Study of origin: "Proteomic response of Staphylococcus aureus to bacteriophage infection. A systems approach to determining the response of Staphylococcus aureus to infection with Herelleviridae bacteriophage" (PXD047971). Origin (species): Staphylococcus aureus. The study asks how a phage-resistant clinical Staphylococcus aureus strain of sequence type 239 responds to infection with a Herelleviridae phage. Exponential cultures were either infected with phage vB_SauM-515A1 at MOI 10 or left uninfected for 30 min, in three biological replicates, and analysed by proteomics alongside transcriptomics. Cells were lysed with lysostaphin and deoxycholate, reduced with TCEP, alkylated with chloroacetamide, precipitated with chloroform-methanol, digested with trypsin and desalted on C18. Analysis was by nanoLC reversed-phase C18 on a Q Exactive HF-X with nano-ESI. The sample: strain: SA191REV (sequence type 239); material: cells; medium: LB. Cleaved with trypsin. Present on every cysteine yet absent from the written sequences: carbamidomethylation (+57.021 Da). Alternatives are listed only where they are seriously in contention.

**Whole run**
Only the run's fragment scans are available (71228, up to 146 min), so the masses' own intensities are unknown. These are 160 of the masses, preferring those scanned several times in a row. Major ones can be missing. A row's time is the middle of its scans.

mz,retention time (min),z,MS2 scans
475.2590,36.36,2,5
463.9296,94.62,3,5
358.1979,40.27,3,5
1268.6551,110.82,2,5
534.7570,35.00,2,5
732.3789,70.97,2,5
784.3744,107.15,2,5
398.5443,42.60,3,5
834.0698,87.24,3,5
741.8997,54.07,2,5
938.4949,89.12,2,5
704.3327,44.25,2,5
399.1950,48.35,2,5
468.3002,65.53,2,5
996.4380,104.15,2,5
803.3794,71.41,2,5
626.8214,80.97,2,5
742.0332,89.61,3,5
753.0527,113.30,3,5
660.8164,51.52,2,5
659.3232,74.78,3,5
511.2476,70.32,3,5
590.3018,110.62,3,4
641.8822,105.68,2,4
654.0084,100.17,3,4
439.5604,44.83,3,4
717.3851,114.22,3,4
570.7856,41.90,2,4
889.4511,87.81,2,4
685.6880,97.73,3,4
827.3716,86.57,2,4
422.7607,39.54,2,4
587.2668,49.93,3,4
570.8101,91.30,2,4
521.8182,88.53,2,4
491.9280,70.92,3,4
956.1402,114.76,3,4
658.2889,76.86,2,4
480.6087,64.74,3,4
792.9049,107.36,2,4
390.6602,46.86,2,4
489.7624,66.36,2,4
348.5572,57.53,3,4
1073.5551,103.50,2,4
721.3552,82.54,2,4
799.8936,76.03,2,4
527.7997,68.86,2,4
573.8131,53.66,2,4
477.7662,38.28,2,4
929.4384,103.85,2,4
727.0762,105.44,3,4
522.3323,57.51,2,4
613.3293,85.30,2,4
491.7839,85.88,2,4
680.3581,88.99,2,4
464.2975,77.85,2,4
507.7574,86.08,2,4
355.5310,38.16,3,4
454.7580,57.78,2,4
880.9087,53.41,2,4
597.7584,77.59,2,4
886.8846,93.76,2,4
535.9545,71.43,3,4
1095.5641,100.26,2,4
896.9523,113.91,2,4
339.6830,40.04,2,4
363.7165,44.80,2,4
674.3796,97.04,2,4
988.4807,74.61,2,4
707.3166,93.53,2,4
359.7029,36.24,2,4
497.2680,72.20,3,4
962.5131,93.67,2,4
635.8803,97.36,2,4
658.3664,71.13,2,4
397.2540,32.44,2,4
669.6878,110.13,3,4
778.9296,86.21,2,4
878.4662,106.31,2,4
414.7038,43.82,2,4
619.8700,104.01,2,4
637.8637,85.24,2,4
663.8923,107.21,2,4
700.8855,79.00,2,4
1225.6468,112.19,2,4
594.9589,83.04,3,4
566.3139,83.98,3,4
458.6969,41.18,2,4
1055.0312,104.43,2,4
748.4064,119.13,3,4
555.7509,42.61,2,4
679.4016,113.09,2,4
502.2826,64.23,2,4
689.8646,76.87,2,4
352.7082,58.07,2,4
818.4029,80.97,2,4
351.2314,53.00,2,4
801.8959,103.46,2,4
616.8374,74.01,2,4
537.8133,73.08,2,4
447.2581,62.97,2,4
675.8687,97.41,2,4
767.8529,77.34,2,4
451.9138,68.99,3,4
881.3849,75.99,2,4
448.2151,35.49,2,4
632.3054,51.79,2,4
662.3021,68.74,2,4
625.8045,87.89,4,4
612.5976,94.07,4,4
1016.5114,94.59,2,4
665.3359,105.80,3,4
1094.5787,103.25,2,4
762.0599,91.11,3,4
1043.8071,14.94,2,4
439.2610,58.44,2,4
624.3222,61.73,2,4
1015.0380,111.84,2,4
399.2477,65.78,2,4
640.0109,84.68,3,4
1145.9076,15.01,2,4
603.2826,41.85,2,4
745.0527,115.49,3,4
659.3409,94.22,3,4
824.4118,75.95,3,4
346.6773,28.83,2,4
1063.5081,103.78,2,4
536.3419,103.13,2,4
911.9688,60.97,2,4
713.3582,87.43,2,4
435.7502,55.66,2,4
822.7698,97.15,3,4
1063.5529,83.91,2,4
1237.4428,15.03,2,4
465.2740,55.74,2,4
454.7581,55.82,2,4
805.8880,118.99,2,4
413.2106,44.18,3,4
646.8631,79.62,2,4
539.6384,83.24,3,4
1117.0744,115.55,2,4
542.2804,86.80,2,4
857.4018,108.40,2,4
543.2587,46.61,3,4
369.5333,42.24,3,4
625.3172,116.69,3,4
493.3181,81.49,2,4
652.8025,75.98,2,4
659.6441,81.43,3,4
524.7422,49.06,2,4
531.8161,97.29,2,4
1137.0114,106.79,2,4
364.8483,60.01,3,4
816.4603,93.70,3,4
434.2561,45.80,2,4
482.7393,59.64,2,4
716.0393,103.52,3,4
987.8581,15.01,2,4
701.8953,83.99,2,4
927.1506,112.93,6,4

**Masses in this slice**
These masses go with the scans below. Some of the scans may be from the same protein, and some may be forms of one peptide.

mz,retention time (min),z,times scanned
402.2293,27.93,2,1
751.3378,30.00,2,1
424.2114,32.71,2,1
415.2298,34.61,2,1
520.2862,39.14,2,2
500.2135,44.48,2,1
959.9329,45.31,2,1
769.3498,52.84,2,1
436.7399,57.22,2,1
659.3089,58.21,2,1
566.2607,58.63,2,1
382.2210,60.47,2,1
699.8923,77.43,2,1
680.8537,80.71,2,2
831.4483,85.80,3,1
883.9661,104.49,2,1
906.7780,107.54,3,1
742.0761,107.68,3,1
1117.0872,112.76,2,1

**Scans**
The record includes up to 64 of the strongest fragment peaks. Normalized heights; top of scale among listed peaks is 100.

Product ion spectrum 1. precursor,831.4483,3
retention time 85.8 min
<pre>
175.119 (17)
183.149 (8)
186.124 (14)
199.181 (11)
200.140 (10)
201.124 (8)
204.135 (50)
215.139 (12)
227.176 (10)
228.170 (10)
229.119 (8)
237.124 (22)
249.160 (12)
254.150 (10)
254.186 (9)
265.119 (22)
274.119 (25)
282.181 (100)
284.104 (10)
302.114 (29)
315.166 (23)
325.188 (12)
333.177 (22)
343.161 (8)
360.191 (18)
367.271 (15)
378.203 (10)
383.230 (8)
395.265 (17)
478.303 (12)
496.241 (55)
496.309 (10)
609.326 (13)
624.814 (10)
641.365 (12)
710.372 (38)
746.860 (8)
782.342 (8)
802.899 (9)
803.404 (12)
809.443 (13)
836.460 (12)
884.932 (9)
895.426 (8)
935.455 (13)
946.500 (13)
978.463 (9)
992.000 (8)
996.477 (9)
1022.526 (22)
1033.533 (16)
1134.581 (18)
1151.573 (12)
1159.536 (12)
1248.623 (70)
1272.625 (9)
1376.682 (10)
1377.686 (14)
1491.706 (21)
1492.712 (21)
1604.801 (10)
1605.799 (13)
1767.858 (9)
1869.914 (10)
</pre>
Assignment: VKPAILTYIDNQTSHVTIYEGK selected as M+2 [high, 98%]
Protein: Pseudouridine synthase (rsuA, A0A2X2KJX4)
Identified fragments:
* 186.124 = y2-H2O
* 204.135 = y2
* 228.170 = b2
* 282.181 = int. PAI
* 315.166 = y3-H2O
* 333.177 = y3
* 343.161 = int. IDN
* 360.191 = int. LTY-H2O
* 378.203 = int. LTY
* 395.265 = int. PAIL
* 496.241 = y4
* 609.326 = y5
* 710.372 = y6
* 802.899 = y14(2+)
* 803.404 = y14(2+) 13C
* 809.443 = y7
* 946.500 = y8
* 1033.533 = y9
* 1134.581 = y10
* 1376.682 = y12
* 1377.686 = y12 13C
* 1491.706 = y13
* 1492.712 = y13 13C
* 1604.801 = y14
* 1605.799 = y14 13C
* 1767.858 = y15

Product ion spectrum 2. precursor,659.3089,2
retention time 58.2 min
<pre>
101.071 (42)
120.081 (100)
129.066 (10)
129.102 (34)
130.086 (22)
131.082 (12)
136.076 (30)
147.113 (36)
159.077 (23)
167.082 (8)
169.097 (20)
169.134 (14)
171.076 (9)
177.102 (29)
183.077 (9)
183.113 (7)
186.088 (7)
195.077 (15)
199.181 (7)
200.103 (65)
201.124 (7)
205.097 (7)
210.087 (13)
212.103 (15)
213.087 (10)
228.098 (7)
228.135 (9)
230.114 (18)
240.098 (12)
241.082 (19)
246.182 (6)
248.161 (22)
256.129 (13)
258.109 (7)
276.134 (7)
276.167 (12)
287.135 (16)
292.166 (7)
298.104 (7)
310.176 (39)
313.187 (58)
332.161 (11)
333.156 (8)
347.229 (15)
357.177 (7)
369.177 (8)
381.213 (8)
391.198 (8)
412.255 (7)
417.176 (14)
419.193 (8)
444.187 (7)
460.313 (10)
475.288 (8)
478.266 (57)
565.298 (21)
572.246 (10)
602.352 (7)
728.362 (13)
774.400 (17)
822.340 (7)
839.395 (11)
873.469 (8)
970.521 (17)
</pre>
Assignment: no peptide assigned

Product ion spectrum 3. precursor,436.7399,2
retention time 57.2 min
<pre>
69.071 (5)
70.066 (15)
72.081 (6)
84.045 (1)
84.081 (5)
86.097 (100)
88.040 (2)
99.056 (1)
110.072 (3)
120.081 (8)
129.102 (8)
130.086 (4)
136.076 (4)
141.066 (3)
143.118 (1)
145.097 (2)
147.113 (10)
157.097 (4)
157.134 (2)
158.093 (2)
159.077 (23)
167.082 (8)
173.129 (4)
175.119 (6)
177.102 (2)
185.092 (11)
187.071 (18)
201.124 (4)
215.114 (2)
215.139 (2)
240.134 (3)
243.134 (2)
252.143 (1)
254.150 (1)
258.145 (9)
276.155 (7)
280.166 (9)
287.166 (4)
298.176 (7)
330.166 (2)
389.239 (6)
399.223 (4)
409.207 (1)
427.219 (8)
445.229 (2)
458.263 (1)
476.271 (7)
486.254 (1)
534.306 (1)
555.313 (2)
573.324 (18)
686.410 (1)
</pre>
Assignment: DAIPSLEK [high, 99%]
Protein: Glutamate-1-semialdehyde 2,1-aminomutase 2 (hemL2, Q99T15)
Identified fragments:
* 70.066 = imm(P)
* 84.045 = imm(E-H2O)
* 84.081 = imm(K-NH3)
* 86.097 = imm(L/I)
* 88.040 = a1
* 129.102 = y1-H2O
* 130.086 = y1-NH3
* 147.113 = y1
* 157.097 = int. PS-CO
* 159.077 = a2
* 167.082 = int. PS-H2O
* 173.129 = int. SL-CO
* 185.092 = int. PS
* 187.071 = b2
* 201.124 = int. SL
* 215.139 = int. LE-CO
* 243.134 = int. LE
* 258.145 = y2-H2O
* 276.155 = y2
* 280.166 = int. IPS-H2O
* 287.166 = y5(2+)
* 298.176 = int. IPS
* 330.166 = int. SLE
* 389.239 = y3
* 427.219 = int. PSLE
* 458.263 = y4-H2O
* 476.271 = y4
* 555.313 = y5-H2O
* 573.324 = y5
* 686.410 = y6

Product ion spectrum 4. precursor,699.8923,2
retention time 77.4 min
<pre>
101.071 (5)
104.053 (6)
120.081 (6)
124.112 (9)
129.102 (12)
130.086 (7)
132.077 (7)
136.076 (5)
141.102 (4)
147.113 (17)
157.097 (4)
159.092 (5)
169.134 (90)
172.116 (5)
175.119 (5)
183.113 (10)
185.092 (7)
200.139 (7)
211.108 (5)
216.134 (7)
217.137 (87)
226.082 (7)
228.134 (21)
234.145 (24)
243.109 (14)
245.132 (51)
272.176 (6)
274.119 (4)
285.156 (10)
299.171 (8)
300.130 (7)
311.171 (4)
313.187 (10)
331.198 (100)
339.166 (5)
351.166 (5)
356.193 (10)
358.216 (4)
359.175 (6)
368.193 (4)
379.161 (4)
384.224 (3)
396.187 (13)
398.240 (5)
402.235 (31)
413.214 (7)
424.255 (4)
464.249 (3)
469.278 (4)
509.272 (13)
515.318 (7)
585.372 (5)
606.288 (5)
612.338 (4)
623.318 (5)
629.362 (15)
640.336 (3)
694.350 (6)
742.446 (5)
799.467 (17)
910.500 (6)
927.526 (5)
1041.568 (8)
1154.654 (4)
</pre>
Assignment: LMLNQGINLAPSK [high, 99%]
Protein: Glutamate-1-semialdehyde 2,1-aminomutase 2 (hemL2, Q99T15)
Identified fragments:
* 101.071 = imm(Q)
* 104.053 = imm(M)
* 129.102 = y1-H2O
* 130.086 = y1-NH3
* 147.113 = y1
* 157.097 = int. PS-CO
* 185.092 = int. PS
* 200.139 = int. LN-CO
* 216.134 = y2-H2O
* 217.137 = a2
* 228.134 = int. LN
* 234.145 = y2
* 243.109 = int. NQ
* 245.132 = b2
* 285.156 = int. GIN
* 299.171 = int. QGI
* 300.130 = int. NQG
* 313.187 = y3-H2O
* 331.198 = y3
* 356.193 = int. LNQ
* 358.216 = b3
* 359.175 = int. MLN
* 384.224 = y4-H2O
* 398.240 = int. GINL
* 402.235 = y4
* 413.214 = int. LNQG
* 515.318 = y5
* 612.338 = y6-NH3
* 629.362 = y6
* 742.446 = y7
* 799.467 = y8
* 910.500 = y9-NH3
* 927.526 = y9
* 1041.568 = y10
* 1154.654 = y11

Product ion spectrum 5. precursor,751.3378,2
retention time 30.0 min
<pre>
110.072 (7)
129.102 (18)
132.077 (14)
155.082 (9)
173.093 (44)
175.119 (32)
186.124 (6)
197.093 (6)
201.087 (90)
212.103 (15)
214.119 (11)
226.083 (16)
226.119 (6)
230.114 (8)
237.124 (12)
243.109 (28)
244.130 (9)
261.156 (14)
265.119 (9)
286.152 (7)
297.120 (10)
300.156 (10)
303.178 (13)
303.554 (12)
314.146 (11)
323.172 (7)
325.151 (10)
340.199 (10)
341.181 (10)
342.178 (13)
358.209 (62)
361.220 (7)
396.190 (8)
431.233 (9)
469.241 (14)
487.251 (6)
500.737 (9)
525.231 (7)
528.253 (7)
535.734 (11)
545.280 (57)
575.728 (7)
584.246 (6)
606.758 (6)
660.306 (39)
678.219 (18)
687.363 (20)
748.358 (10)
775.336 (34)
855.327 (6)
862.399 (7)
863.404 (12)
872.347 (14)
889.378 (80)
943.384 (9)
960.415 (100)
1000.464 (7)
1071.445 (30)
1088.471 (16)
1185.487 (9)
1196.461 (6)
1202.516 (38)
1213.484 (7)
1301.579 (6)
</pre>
Assignment: AEVNQANDDNQQR [high, 99%]
Protein: Dihydrolipoyllysine-residue succinyltransferase component of 2-oxoglutarate dehydrogenase complex (odhB, Q99U75)
Identified fragments:
* 173.093 = a2
* 175.119 = y1
* 186.124 = int. VN-CO
* 201.087 = b2
* 214.119 = int. VN
* 243.109 = int. NQ
* 286.152 = y2-NH3
* 300.156 = b3
* 303.178 = y2
* 314.146 = int. NQA
* 342.178 = int. VNQ
* 396.190 = b4-H2O
* 431.233 = y3
* 525.231 = b5-NH3
* 528.253 = y4-NH3
* 535.734 = y9-H2O(2+)
* 545.280 = y4
* 660.306 = y5
* 775.336 = y6
* 872.347 = y7-NH3
* 889.378 = y7
* 943.384 = y8-NH3
* 960.415 = y8
* 1071.445 = b10
* 1088.471 = y9
* 1185.487 = y10-NH3
* 1202.516 = y10
* 1301.579 = y11

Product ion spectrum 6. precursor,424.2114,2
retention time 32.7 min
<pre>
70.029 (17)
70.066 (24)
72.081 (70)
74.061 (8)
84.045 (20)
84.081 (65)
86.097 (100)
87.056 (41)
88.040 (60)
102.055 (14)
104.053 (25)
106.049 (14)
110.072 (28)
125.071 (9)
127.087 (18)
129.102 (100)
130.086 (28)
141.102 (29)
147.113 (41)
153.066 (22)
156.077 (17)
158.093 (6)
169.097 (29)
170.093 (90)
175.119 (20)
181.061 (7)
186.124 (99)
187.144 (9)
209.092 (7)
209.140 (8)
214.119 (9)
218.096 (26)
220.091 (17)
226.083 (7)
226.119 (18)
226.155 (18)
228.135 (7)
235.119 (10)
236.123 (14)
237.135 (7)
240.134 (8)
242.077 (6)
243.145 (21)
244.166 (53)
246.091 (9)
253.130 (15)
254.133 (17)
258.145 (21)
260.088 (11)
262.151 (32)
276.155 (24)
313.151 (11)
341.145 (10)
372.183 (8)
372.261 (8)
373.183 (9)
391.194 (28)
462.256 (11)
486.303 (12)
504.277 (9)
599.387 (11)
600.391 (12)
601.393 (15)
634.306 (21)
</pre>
Assignment: NVGDSVEK [high, 98%]
Protein: Dihydrolipoyllysine-residue succinyltransferase component of 2-oxoglutarate dehydrogenase complex (odhB, Q99U75)
Identified fragments:
* 72.081 = imm(V)
* 84.045 = imm(E-H2O)
* 84.081 = imm(K-NH3)
* 87.056 = a1
* 88.040 = imm(D)
* 102.055 = imm(E)
* 129.102 = y1-H2O
* 130.086 = y1-NH3
* 147.113 = y1
* 186.124 = a2
* 214.119 = b2
* 242.077 = int. GDS-H2O
* 243.145 = a3
* 253.130 = b3-H2O
* 258.145 = y2-H2O
* 260.088 = int. GDS
* 276.155 = y2
* 462.256 = y4
* 634.306 = y6

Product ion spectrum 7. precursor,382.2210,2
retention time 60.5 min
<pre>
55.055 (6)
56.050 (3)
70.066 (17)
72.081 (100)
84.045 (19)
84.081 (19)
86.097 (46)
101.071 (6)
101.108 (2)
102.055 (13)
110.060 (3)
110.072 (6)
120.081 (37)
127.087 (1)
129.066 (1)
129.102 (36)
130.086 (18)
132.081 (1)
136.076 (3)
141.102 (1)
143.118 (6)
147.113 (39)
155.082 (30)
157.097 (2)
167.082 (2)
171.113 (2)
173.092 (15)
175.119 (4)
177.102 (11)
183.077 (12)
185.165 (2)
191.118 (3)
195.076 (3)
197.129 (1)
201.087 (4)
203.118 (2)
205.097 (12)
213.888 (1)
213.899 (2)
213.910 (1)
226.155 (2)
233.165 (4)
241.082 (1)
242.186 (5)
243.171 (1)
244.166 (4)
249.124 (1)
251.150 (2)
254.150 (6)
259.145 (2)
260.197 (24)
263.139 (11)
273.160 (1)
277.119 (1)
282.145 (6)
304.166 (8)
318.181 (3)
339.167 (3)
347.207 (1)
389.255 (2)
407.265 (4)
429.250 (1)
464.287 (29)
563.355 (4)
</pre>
Assignment: EAVGFLK [high, 99%]
Protein: Dihydrolipoyllysine-residue succinyltransferase component of 2-oxoglutarate dehydrogenase complex (odhB, Q99U75)
Identified fragments:
* 72.081 = imm(V)
* 84.045 = imm(E-H2O)
* 84.081 = imm(K-NH3)
* 86.097 = imm(L/I)
* 101.108 = imm(K)
* 102.055 = a1
* 120.081 = imm(F)
* 129.102 = y1-H2O
* 130.086 = y1-NH3
* 143.118 = int. AV-CO
* 147.113 = y1
* 157.097 = int. VG
* 171.113 = int. AV
* 173.092 = a2
* 177.102 = int. GF-CO
* 183.077 = b2-H2O
* 201.087 = b2
* 205.097 = int. GF
* 242.186 = y2-H2O
* 243.171 = y2-NH3
* 260.197 = y2
* 282.145 = b3-H2O
* 304.166 = int. VGF
* 318.181 = int. GFL
* 339.167 = b4-H2O
* 389.255 = y3-H2O
* 407.265 = y3
* 464.287 = y4
* 563.355 = y5

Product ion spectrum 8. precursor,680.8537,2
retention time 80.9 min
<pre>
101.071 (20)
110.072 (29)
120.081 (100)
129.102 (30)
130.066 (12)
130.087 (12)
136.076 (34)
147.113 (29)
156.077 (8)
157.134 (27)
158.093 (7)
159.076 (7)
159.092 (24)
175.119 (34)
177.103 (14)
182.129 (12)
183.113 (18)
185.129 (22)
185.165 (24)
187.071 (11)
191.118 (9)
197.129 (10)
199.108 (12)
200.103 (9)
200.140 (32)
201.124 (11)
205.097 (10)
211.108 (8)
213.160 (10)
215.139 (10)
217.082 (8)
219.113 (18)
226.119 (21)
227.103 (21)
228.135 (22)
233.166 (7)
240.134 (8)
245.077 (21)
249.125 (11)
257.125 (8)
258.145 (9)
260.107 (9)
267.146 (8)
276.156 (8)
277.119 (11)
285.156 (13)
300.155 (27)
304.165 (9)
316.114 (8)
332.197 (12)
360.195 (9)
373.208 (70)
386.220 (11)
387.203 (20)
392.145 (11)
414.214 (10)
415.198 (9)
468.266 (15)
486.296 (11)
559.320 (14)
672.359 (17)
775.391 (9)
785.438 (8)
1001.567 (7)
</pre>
Assignment: LADEFLGEIPEK [high, 99%]
Protein: Pseudouridine synthase (rsuA, A0A2X2KJX4)
Identified fragments:
* 120.081 = imm(F)
* 129.102 = y1-H2O
* 130.087 = y1-NH3
* 147.113 = y1
* 157.134 = a2
* 185.129 = b2
* 258.145 = y2-H2O
* 276.156 = y2
* 300.155 = b3
* 316.114 = int. ADE
* 373.208 = y3
* 392.145 = int. DEF
* 486.296 = y4
* 672.359 = y6
* 785.438 = y7

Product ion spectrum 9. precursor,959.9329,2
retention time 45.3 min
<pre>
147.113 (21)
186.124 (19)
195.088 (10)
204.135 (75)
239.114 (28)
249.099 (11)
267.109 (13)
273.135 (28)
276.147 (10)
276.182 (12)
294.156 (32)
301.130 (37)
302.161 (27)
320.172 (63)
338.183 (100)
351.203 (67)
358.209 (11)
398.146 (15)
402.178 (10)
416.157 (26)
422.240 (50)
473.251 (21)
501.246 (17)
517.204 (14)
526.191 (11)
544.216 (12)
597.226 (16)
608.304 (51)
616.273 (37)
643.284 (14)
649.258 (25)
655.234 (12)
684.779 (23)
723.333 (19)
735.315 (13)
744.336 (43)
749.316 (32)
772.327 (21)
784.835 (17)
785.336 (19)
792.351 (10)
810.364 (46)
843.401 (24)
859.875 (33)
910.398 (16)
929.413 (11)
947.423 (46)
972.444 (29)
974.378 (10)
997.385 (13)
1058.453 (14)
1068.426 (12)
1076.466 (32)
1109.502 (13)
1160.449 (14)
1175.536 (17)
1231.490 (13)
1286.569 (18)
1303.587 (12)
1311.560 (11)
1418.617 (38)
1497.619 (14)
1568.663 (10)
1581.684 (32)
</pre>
Assignment: VTHYDQVEHSDGEAFGK [high, 99%]
Protein: Glutamate-1-semialdehyde 2,1-aminomutase 2 (hemL2, Q99T15)
Identified fragments:
* 147.113 = y1
* 186.124 = y2-H2O
* 204.135 = y2
* 239.114 = int. TH
* 249.099 = int. EH-H2O
* 267.109 = int. EH
* 273.135 = int. HY-CO
* 301.130 = int. HY
* 320.172 = b3-H2O
* 338.183 = b3
* 351.203 = y3
* 402.178 = int. THY
* 416.157 = int. HYD
* 422.240 = y4
* 473.251 = a4
* 501.246 = b4
* 517.204 = int. THYD
* 544.216 = int. HYDQ
* 608.304 = y6
* 616.273 = b5
* 723.333 = y7
* 744.336 = b6
* 749.316 = b13(2+)
* 784.835 = b14(2+)
* 785.336 = b14(2+) 13C
* 792.351 = y8-H2O
* 810.364 = y8
* 843.401 = b7
* 859.875 = y15(2+)
* 910.398 = y16(2+)
* 929.413 = y9-H2O
* 947.423 = y9
* 972.444 = b8
* 1058.453 = y10-H2O
* 1076.466 = y10
* 1109.502 = b9
* 1175.536 = y11
* 1286.569 = y12-NH3
* 1303.587 = y12
* 1311.560 = b11
* 1418.617 = y13
* 1497.619 = b13
* 1568.663 = b14
* 1581.684 = y14

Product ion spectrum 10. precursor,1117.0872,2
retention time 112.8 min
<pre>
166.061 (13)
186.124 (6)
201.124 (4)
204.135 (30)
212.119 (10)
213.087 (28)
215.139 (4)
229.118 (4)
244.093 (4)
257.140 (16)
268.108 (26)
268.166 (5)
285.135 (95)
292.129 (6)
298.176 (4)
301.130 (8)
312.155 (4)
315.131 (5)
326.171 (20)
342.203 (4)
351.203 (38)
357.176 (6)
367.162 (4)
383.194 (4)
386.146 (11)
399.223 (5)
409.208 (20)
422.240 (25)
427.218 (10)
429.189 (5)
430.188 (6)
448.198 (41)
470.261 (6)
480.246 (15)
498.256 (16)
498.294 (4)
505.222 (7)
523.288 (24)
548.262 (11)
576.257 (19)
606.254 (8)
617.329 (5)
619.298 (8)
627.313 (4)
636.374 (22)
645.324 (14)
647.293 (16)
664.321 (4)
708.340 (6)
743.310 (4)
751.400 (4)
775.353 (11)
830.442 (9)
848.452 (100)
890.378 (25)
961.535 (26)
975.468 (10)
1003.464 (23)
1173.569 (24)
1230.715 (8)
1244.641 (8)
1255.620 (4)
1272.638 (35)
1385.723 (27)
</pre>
Assignment: FHYGAAQDLLGVIPDLTAFGK [high, 99%]
Protein: Glutamate-1-semialdehyde 2,1-aminomutase 2 (hemL2, Q99T15)
Identified fragments:
* 186.124 = y2-H2O
* 201.124 = int. DL-CO
* 204.135 = y2
* 213.087 = int. PD
* 215.139 = int. LT
* 229.118 = int. DL
* 244.093 = int. QD
* 257.140 = a2
* 285.135 = b2
* 292.129 = int. YGA
* 301.130 = int. HY
* 315.131 = int. AQD
* 326.171 = int. IPD
* 342.203 = int. DLL
* 351.203 = y3
* 357.176 = int. QDL
* 399.223 = int. DLLG
* 422.240 = y4
* 427.218 = int. PDLT
* 429.189 = int. HYGA
* 430.188 = b3-H2O
* 448.198 = b3
* 470.261 = int. QDLL
* 498.256 = int. PDLTA
* 505.222 = b4
* 523.288 = y5
* 548.262 = a5
* 576.257 = b5
* 619.298 = a6
* 636.374 = y6
* 645.324 = int. PDLTAF
* 647.293 = b6
* 751.400 = y7
* 775.353 = b7
* 830.442 = y8-H2O
* 848.452 = y8
* 890.378 = b8
* 961.535 = y9
* 975.468 = a9
* 1003.464 = b9
* 1173.569 = b11
* 1230.715 = y12
* 1244.641 = a12
* 1255.620 = b12-NH3
* 1272.638 = b12
* 1385.723 = b13

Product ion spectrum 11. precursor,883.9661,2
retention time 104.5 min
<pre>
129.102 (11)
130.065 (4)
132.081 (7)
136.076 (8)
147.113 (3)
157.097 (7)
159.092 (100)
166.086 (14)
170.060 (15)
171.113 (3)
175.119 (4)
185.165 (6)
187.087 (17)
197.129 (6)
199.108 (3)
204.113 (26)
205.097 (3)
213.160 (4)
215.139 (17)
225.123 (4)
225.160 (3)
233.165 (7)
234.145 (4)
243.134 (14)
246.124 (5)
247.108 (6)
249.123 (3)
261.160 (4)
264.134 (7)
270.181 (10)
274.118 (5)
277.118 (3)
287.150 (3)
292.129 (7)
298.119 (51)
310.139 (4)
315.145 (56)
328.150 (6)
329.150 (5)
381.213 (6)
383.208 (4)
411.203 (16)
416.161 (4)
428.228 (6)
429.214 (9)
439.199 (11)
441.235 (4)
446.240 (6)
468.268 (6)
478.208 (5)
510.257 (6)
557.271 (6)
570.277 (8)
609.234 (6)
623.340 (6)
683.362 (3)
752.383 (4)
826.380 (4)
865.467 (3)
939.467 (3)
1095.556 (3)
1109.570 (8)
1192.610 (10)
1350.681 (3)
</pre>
Assignment: GVLFGTPTELEIEFSK [fairly high, 90%]
Protein: Glutamate-1-semialdehyde 2,1-aminomutase 2 (hemL2, Q99T15)
Identified fragments:
* 129.102 = a2
* 147.113 = y1
* 157.097 = b2
* 234.145 = y2
* 270.181 = b3
* 381.213 = y3
* 510.257 = y4
* 623.340 = y5
* 752.383 = y6
* 865.467 = y7
* 1095.556 = y9
* 1192.610 = y10
* 1350.681 = y12

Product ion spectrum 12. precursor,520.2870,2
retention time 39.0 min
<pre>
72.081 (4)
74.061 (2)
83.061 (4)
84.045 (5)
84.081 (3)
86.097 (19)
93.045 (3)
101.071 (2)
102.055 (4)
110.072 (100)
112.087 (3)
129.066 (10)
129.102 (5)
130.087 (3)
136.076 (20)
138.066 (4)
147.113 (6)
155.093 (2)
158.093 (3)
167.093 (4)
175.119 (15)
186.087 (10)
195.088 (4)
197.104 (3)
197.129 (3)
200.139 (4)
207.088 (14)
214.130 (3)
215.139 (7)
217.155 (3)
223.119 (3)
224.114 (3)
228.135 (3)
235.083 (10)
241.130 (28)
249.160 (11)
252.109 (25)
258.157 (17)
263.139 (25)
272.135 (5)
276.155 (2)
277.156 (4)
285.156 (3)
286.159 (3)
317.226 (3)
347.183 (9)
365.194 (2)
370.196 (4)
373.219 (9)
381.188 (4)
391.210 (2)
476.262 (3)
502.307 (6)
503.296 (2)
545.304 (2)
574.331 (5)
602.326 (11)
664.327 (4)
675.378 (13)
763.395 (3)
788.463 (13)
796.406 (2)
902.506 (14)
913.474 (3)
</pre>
Assignment: HNITATINR [high, 99%]
Protein: Glutamate-1-semialdehyde 2,1-aminomutase 2 (hemL2, Q99T15)
Identified fragments:
* 74.061 = imm(T)
* 86.097 = imm(L/I)
* 110.072 = imm(H)
* 112.087 = imm(R-NH3)
* 158.093 = y1-NH3
* 175.119 = y1
* 197.129 = int. IT-H2O
* 200.139 = int. NI-CO
* 215.139 = int. IT
* 224.114 = a2
* 228.135 = int. NI
* 235.083 = b2-NH3
* 252.109 = b2
* 272.135 = y2-NH3
* 347.183 = b3-H2O
* 365.194 = b3
* 503.296 = y4
* 574.331 = y5
* 675.378 = y6
* 788.463 = y7
* 902.506 = y8

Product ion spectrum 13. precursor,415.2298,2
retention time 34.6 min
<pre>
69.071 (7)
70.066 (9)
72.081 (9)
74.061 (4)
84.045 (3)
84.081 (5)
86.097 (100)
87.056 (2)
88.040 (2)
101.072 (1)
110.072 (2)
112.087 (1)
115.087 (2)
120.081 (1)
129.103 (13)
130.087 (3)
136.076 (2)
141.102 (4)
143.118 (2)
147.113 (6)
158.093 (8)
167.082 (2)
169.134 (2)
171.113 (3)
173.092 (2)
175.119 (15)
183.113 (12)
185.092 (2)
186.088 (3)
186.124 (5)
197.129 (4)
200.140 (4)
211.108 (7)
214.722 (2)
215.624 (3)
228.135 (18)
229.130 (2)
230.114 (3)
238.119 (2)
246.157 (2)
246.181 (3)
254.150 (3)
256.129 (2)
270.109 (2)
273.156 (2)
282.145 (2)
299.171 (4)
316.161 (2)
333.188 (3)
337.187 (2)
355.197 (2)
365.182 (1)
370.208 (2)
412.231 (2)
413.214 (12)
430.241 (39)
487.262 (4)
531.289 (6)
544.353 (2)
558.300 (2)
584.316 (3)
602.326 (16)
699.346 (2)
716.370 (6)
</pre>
Assignment: INATPSAR [high, 99%]
Protein: Dihydrolipoyllysine-residue succinyltransferase component of 2-oxoglutarate dehydrogenase complex (odhB, Q99U75)
Identified fragments:
* 70.066 = imm(P)
* 74.061 = imm(T)
* 86.097 = imm(L/I)
* 87.056 = imm(N)
* 112.087 = imm(R-NH3)
* 158.093 = y1-NH3
* 167.082 = int. PS-H2O
* 173.092 = int. AT
* 175.119 = y1
* 185.092 = int. PS
* 186.088 = int. NA
* 200.140 = a2
* 211.108 = b2-NH3
* 215.624 = y4(2+)
* 228.135 = b2
* 229.130 = y2-NH3
* 238.119 = int. PSA-H2O
* 246.157 = y2
* 256.129 = int. PSA
* 282.145 = b3-NH3
* 299.171 = b3
* 316.161 = y3-NH3
* 333.188 = y3
* 412.231 = y4-H2O
* 413.214 = y4-NH3
* 430.241 = y4
* 531.289 = y5
* 584.316 = y6-H2O
* 602.326 = y6
* 699.346 = y7-NH3
* 716.370 = y7

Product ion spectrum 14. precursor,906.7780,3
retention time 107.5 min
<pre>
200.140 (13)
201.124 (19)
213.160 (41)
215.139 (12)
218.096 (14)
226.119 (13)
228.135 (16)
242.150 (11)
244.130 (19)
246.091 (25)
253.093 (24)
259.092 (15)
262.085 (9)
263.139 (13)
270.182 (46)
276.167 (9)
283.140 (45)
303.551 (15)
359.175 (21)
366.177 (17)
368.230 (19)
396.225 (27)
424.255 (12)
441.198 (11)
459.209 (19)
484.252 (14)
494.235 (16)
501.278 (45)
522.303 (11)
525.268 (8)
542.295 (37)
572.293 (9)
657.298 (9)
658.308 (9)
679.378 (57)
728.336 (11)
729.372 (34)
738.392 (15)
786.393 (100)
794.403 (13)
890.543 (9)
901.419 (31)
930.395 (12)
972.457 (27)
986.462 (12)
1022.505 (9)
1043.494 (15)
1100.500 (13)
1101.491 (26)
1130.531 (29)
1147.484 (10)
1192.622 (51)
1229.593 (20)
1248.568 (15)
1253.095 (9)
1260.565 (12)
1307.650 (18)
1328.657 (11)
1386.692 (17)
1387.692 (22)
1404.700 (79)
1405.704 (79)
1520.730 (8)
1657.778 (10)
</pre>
Assignment: no reliable match

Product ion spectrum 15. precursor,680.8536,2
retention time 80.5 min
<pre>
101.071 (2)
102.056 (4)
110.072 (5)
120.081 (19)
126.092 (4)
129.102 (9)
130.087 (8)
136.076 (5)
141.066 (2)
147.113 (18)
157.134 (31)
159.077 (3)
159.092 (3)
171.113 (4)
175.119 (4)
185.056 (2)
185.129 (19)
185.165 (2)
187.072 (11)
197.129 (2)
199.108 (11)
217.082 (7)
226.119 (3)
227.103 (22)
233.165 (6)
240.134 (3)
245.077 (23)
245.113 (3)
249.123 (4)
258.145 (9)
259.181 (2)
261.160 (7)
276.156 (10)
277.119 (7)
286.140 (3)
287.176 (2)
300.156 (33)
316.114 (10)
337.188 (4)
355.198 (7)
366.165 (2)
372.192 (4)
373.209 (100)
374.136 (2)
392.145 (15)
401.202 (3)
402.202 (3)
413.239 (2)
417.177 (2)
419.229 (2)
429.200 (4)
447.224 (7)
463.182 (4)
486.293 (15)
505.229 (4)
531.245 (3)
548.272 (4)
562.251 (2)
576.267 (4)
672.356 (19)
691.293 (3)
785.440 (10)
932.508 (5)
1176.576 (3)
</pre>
Same precursor as scan 8 and at about the same time. Recurring here: scan 8's b2, b3, y1, y2, y3, y4, y6 and y7.
Assignment: LADEFLGEIPEK [high, 99%]
Protein: Pseudouridine synthase (rsuA, A0A2X2KJX4)
Identified fragments:
* 102.056 = imm(E)
* 120.081 = imm(F)
* 129.102 = y1-H2O
* 130.087 = y1-NH3
* 147.113 = y1
* 157.134 = a2
* 159.077 = int. AD-CO
* 171.113 = int. LG
* 185.129 = b2
* 187.072 = int. AD
* 199.108 = int. PE-CO
* 217.082 = int. DE-CO
* 227.103 = int. PE
* 233.165 = int. FL-CO
* 245.077 = int. DE
* 249.123 = int. EF-CO
* 258.145 = y2-H2O
* 261.160 = int. FL
* 276.156 = y2
* 277.119 = int. EF
* 300.156 = b3
* 316.114 = int. ADE
* 355.198 = y3-H2O
* 373.209 = y3
* 374.136 = int. DEF-H2O
* 392.145 = int. DEF
* 401.202 = a4
* 413.239 = int. LGEI
* 429.200 = b4
* 447.224 = int. EFLG
* 463.182 = int. ADEF
* 486.293 = y4
* 505.229 = int. DEFL
* 548.272 = a5
* 576.267 = b5
* 672.356 = y6
* 785.440 = y7
* 932.508 = y8
* 1176.576 = y10

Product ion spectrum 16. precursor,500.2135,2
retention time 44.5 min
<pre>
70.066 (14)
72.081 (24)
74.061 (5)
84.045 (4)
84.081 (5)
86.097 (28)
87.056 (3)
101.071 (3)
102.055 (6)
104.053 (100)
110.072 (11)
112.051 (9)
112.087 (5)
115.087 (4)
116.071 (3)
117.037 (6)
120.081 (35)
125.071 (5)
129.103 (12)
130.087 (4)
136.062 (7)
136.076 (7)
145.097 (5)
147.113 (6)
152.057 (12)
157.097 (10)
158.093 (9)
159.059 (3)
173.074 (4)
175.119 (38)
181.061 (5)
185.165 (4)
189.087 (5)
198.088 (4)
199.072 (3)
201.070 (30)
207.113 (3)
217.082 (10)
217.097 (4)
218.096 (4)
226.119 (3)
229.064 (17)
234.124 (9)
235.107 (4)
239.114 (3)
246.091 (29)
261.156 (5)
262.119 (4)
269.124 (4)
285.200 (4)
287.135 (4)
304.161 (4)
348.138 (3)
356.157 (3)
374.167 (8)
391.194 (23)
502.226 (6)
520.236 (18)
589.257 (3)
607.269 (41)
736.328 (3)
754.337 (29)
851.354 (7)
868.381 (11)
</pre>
Assignment: MNFSESER [high, 99%]
Protein: Glutamate-1-semialdehyde 2,1-aminomutase 2 (hemL2, Q99T15)
Identified fragments:
* 84.045 = imm(E-H2O)
* 87.056 = imm(N)
* 102.055 = imm(E)
* 104.053 = imm(M)
* 112.087 = imm(R-NH3)
* 120.081 = imm(F)
* 158.093 = y1-NH3
* 175.119 = y1
* 189.087 = int. SE-CO
* 199.072 = int. SE-H2O
* 207.113 = int. FS-CO
* 217.082 = int. SE
* 217.097 = int. FS-H2O
* 218.096 = a2
* 229.064 = b2-NH3
* 234.124 = int. NF-CO
* 235.107 = int. FS
* 246.091 = b2
* 262.119 = int. NF
* 287.135 = y2-NH3
* 304.161 = y2
* 374.167 = y3-NH3
* 391.194 = y3
* 502.226 = y4-H2O
* 520.236 = y4
* 589.257 = y5-H2O
* 607.269 = y5
* 736.328 = y6-H2O
* 754.337 = y6
* 851.354 = y7-NH3
* 868.381 = y7

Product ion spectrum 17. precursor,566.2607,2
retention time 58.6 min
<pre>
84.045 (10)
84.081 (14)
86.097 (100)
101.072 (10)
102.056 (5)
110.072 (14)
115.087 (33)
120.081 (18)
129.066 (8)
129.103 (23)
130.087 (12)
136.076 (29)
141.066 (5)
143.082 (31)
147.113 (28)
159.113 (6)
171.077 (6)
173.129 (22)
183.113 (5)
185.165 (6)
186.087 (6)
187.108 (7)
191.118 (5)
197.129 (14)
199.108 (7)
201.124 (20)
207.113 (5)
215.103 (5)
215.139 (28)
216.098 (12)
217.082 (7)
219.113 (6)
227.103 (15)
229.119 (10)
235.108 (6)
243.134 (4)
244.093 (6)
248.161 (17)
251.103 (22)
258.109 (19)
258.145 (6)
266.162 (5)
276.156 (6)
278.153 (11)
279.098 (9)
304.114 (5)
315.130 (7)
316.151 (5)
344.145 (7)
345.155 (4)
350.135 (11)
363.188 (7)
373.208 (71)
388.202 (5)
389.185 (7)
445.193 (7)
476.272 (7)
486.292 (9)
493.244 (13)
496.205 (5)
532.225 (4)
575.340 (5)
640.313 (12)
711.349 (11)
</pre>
Assignment: AADYAFSQMK [high, 99%]
Protein: Glutamate-1-semialdehyde 2,1-aminomutase 2 (hemL2, Q99T15)
Identified fragments:
* 84.045 = imm(Q-NH3)
* 84.081 = imm(K-NH3)
* 101.072 = imm(Q)
* 115.087 = a2
* 120.081 = imm(F)
* 129.103 = y1-H2O
* 130.087 = y1-NH3
* 136.076 = imm(Y)
* 143.082 = b2
* 147.113 = y1
* 258.109 = b3
* 278.153 = y2
* 350.135 = int. ADY
* 388.202 = y3-H2O
* 389.185 = y3-NH3
* 493.244 = y4
* 640.313 = y5
* 711.349 = y6

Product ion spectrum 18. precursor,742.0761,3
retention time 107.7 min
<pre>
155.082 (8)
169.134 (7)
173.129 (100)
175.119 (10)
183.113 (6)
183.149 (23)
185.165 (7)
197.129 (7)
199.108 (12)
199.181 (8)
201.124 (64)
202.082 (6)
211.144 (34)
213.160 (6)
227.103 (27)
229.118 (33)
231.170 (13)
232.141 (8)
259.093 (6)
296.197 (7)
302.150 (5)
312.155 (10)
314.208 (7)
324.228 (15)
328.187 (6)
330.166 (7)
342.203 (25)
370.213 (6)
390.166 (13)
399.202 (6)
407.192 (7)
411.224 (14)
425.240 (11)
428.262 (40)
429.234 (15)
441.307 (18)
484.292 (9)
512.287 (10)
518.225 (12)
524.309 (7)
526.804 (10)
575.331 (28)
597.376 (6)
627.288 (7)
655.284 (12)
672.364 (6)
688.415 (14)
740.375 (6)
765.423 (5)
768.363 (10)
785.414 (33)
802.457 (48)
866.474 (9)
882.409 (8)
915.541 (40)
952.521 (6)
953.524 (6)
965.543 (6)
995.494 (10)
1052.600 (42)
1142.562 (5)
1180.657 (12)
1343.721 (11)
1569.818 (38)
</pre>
Assignment: TVIDLIPEYQHLNIFPVGR [high, 99%]
Protein: Pseudouridine synthase (rsuA, A0A2X2KJX4)
Identified fragments:
* 169.134 = int. PV-CO
* 173.129 = a2
* 175.119 = y1
* 183.113 = b2-H2O
* 183.149 = int. IP-CO
* 185.165 = int. VI-CO
* 197.129 = int. PV
* 199.108 = int. PE-CO
* 201.124 = b2
* 211.144 = int. IP
* 213.160 = int. VI
* 227.103 = int. PE
* 229.118 = int. ID
* 232.141 = y2
* 296.197 = b3-H2O
* 314.208 = b3
* 324.228 = int. LIP
* 328.187 = int. VID
* 342.203 = int. IDL
* 390.166 = int. PEY
* 411.224 = b4-H2O
* 428.262 = y4
* 429.234 = b4
* 518.225 = int. PEYQ
* 524.309 = b5-H2O
* 526.804 = y9(2+)
* 575.331 = y5
* 655.284 = int. PEYQH
* 672.364 = y11(2+)
* 688.415 = y6
* 768.363 = int. PEYQHL
* 785.414 = y13(2+)
* 802.457 = y7
* 915.541 = y8
* 1052.600 = y9
* 1180.657 = y10
* 1343.721 = y11
* 1569.818 = y13

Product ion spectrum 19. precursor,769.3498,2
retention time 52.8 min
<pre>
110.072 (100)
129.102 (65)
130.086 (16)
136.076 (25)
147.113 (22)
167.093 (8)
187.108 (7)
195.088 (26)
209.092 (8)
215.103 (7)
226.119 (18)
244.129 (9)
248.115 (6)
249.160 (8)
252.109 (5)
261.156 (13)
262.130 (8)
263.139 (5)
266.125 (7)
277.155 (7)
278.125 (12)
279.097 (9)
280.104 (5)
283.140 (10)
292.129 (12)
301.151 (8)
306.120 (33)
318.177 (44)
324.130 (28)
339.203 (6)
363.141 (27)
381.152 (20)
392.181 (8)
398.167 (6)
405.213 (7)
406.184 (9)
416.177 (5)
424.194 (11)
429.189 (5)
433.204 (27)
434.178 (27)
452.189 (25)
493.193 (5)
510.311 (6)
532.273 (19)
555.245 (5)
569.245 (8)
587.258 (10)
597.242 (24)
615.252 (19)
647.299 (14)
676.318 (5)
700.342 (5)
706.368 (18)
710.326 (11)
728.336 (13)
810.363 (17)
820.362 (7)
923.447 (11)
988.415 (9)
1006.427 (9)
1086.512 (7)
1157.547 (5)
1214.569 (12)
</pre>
Assignment: EGHGAYLYDVDGNK [high, 99%]
Protein: Glutamate-1-semialdehyde 2,1-aminomutase 2 (hemL2, Q99T15)
Identified fragments:
* 110.072 = imm(H)
* 129.102 = y1-H2O
* 130.086 = y1-NH3
* 136.076 = imm(Y)
* 147.113 = y1
* 167.093 = int. GH-CO
* 187.108 = int. DV-CO
* 195.088 = int. GH
* 215.103 = int. DV
* 244.129 = y2-NH3
* 249.160 = int. YL-CO
* 252.109 = int. GHG
* 261.156 = y2
* 266.125 = int. HGA
* 277.155 = int. YL
* 279.097 = int. YD
* 292.129 = int. GAY
* 301.151 = y3-NH3
* 306.120 = b3-H2O
* 318.177 = y3
* 324.130 = b3
* 363.141 = b4-H2O
* 381.152 = b4
* 392.181 = int. LYD
* 405.213 = int. GAYL
* 416.177 = y4-NH3
* 424.194 = a5
* 429.189 = int. HGAY
* 433.204 = y4
* 434.178 = b5-H2O
* 452.189 = b5
* 493.193 = int. YDVD
* 532.273 = y5
* 555.245 = int. YLYD
* 587.258 = a6
* 597.242 = b6-H2O
* 615.252 = b6
* 647.299 = y6
* 676.318 = y12(2+)
* 700.342 = a7
* 710.326 = b7-H2O
* 728.336 = b7
* 810.363 = y7
* 923.447 = y8
* 988.415 = b9-H2O
* 1006.427 = b9
* 1086.512 = y9
* 1157.547 = y10
* 1214.569 = y11

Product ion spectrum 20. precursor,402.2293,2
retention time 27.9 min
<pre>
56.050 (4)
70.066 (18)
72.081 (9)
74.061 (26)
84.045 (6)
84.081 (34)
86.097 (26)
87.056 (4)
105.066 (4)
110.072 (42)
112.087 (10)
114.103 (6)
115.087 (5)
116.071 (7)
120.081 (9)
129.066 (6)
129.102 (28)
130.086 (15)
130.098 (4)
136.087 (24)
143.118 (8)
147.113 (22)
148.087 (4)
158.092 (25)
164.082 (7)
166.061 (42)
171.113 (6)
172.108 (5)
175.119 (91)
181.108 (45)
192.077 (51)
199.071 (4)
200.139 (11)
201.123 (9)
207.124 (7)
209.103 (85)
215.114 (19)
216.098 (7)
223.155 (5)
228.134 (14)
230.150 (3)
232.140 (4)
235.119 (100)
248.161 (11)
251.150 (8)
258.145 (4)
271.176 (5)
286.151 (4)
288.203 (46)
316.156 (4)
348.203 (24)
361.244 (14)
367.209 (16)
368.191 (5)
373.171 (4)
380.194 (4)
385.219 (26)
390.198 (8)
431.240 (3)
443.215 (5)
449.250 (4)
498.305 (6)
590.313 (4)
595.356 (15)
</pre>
Assignment: AHPHITK [high, 98%]
Protein: Glutamate-1-semialdehyde 2,1-aminomutase 2 (hemL2, Q99T15)
Identified fragments:
* 70.066 = imm(P)
* 74.061 = imm(T)
* 84.081 = imm(K-NH3)
* 86.097 = imm(L/I)
* 110.072 = imm(H)
* 129.102 = y1-H2O
* 130.086 = y1-NH3
* 147.113 = y1
* 181.108 = a2
* 209.103 = b2
* 230.150 = y2-H2O
* 248.161 = y2
* 348.203 = int. PHI
* 361.244 = y3
* 443.215 = b4
* 449.250 = int. PHIT
* 498.305 = y4
* 595.356 = y5

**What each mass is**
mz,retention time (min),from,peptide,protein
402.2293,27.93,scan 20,AHPHITK,hemL2
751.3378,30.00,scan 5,AEVNQANDDNQQR,odhB
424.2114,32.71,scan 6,NVGDSVEK,odhB
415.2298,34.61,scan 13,INATPSAR,odhB
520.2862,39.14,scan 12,HNITATINR,hemL2
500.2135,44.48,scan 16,MNFSESER,hemL2
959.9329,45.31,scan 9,VTHYDQVEHSDGEAFGK,hemL2
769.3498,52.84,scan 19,EGHGAYLYDVDGNK,hemL2
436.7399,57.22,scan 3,DAIPSLEK,hemL2
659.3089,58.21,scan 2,unknown,-
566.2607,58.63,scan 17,AADYAFSQMK,hemL2
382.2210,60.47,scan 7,EAVGFLK,odhB
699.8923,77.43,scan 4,LMLNQGINLAPSK,hemL2
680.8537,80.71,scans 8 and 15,LADEFLGEIPEK,rsuA
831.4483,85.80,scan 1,VKPAILTYIDNQTSHVTIYEGK selected as M+2,rsuA
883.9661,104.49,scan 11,GVLFGTPTELEIEFSK,hemL2
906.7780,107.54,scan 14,unknown,-
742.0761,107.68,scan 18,TVIDLIPEYQHLNIFPVGR,rsuA
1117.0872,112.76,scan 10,FHYGAAQDLLGVIPDLTAFGK,hemL2

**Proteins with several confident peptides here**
- Scans 1, 8, 15 and 18: 3 peptides of Pseudouridine synthase (rsuA, A0A2X2KJX4). These scans cover residues 166-177, 268-286 and 345-366 of its 417 residues.
- Scans 3, 4, 9, 10, 11, 12, 16, 17, 19 and 20: 10 peptides of Glutamate-1-semialdehyde 2,1-aminomutase 2 (hemL2, Q99T15). These scans cover residues 1-8, 41-54, 70-76, 85-100, 104-111, 248-268, 345-353, 367-383, 387-399 and 420-429 of its 429 residues.
- Scans 5, 6, 7 and 13: 4 peptides of Dihydrolipoyllysine-residue succinyltransferase component of 2-oxoglutarate dehydrogenase complex (odhB, Q99U75). These scans cover residues 24-31, 113-133 and 400-406 of its 422 residues.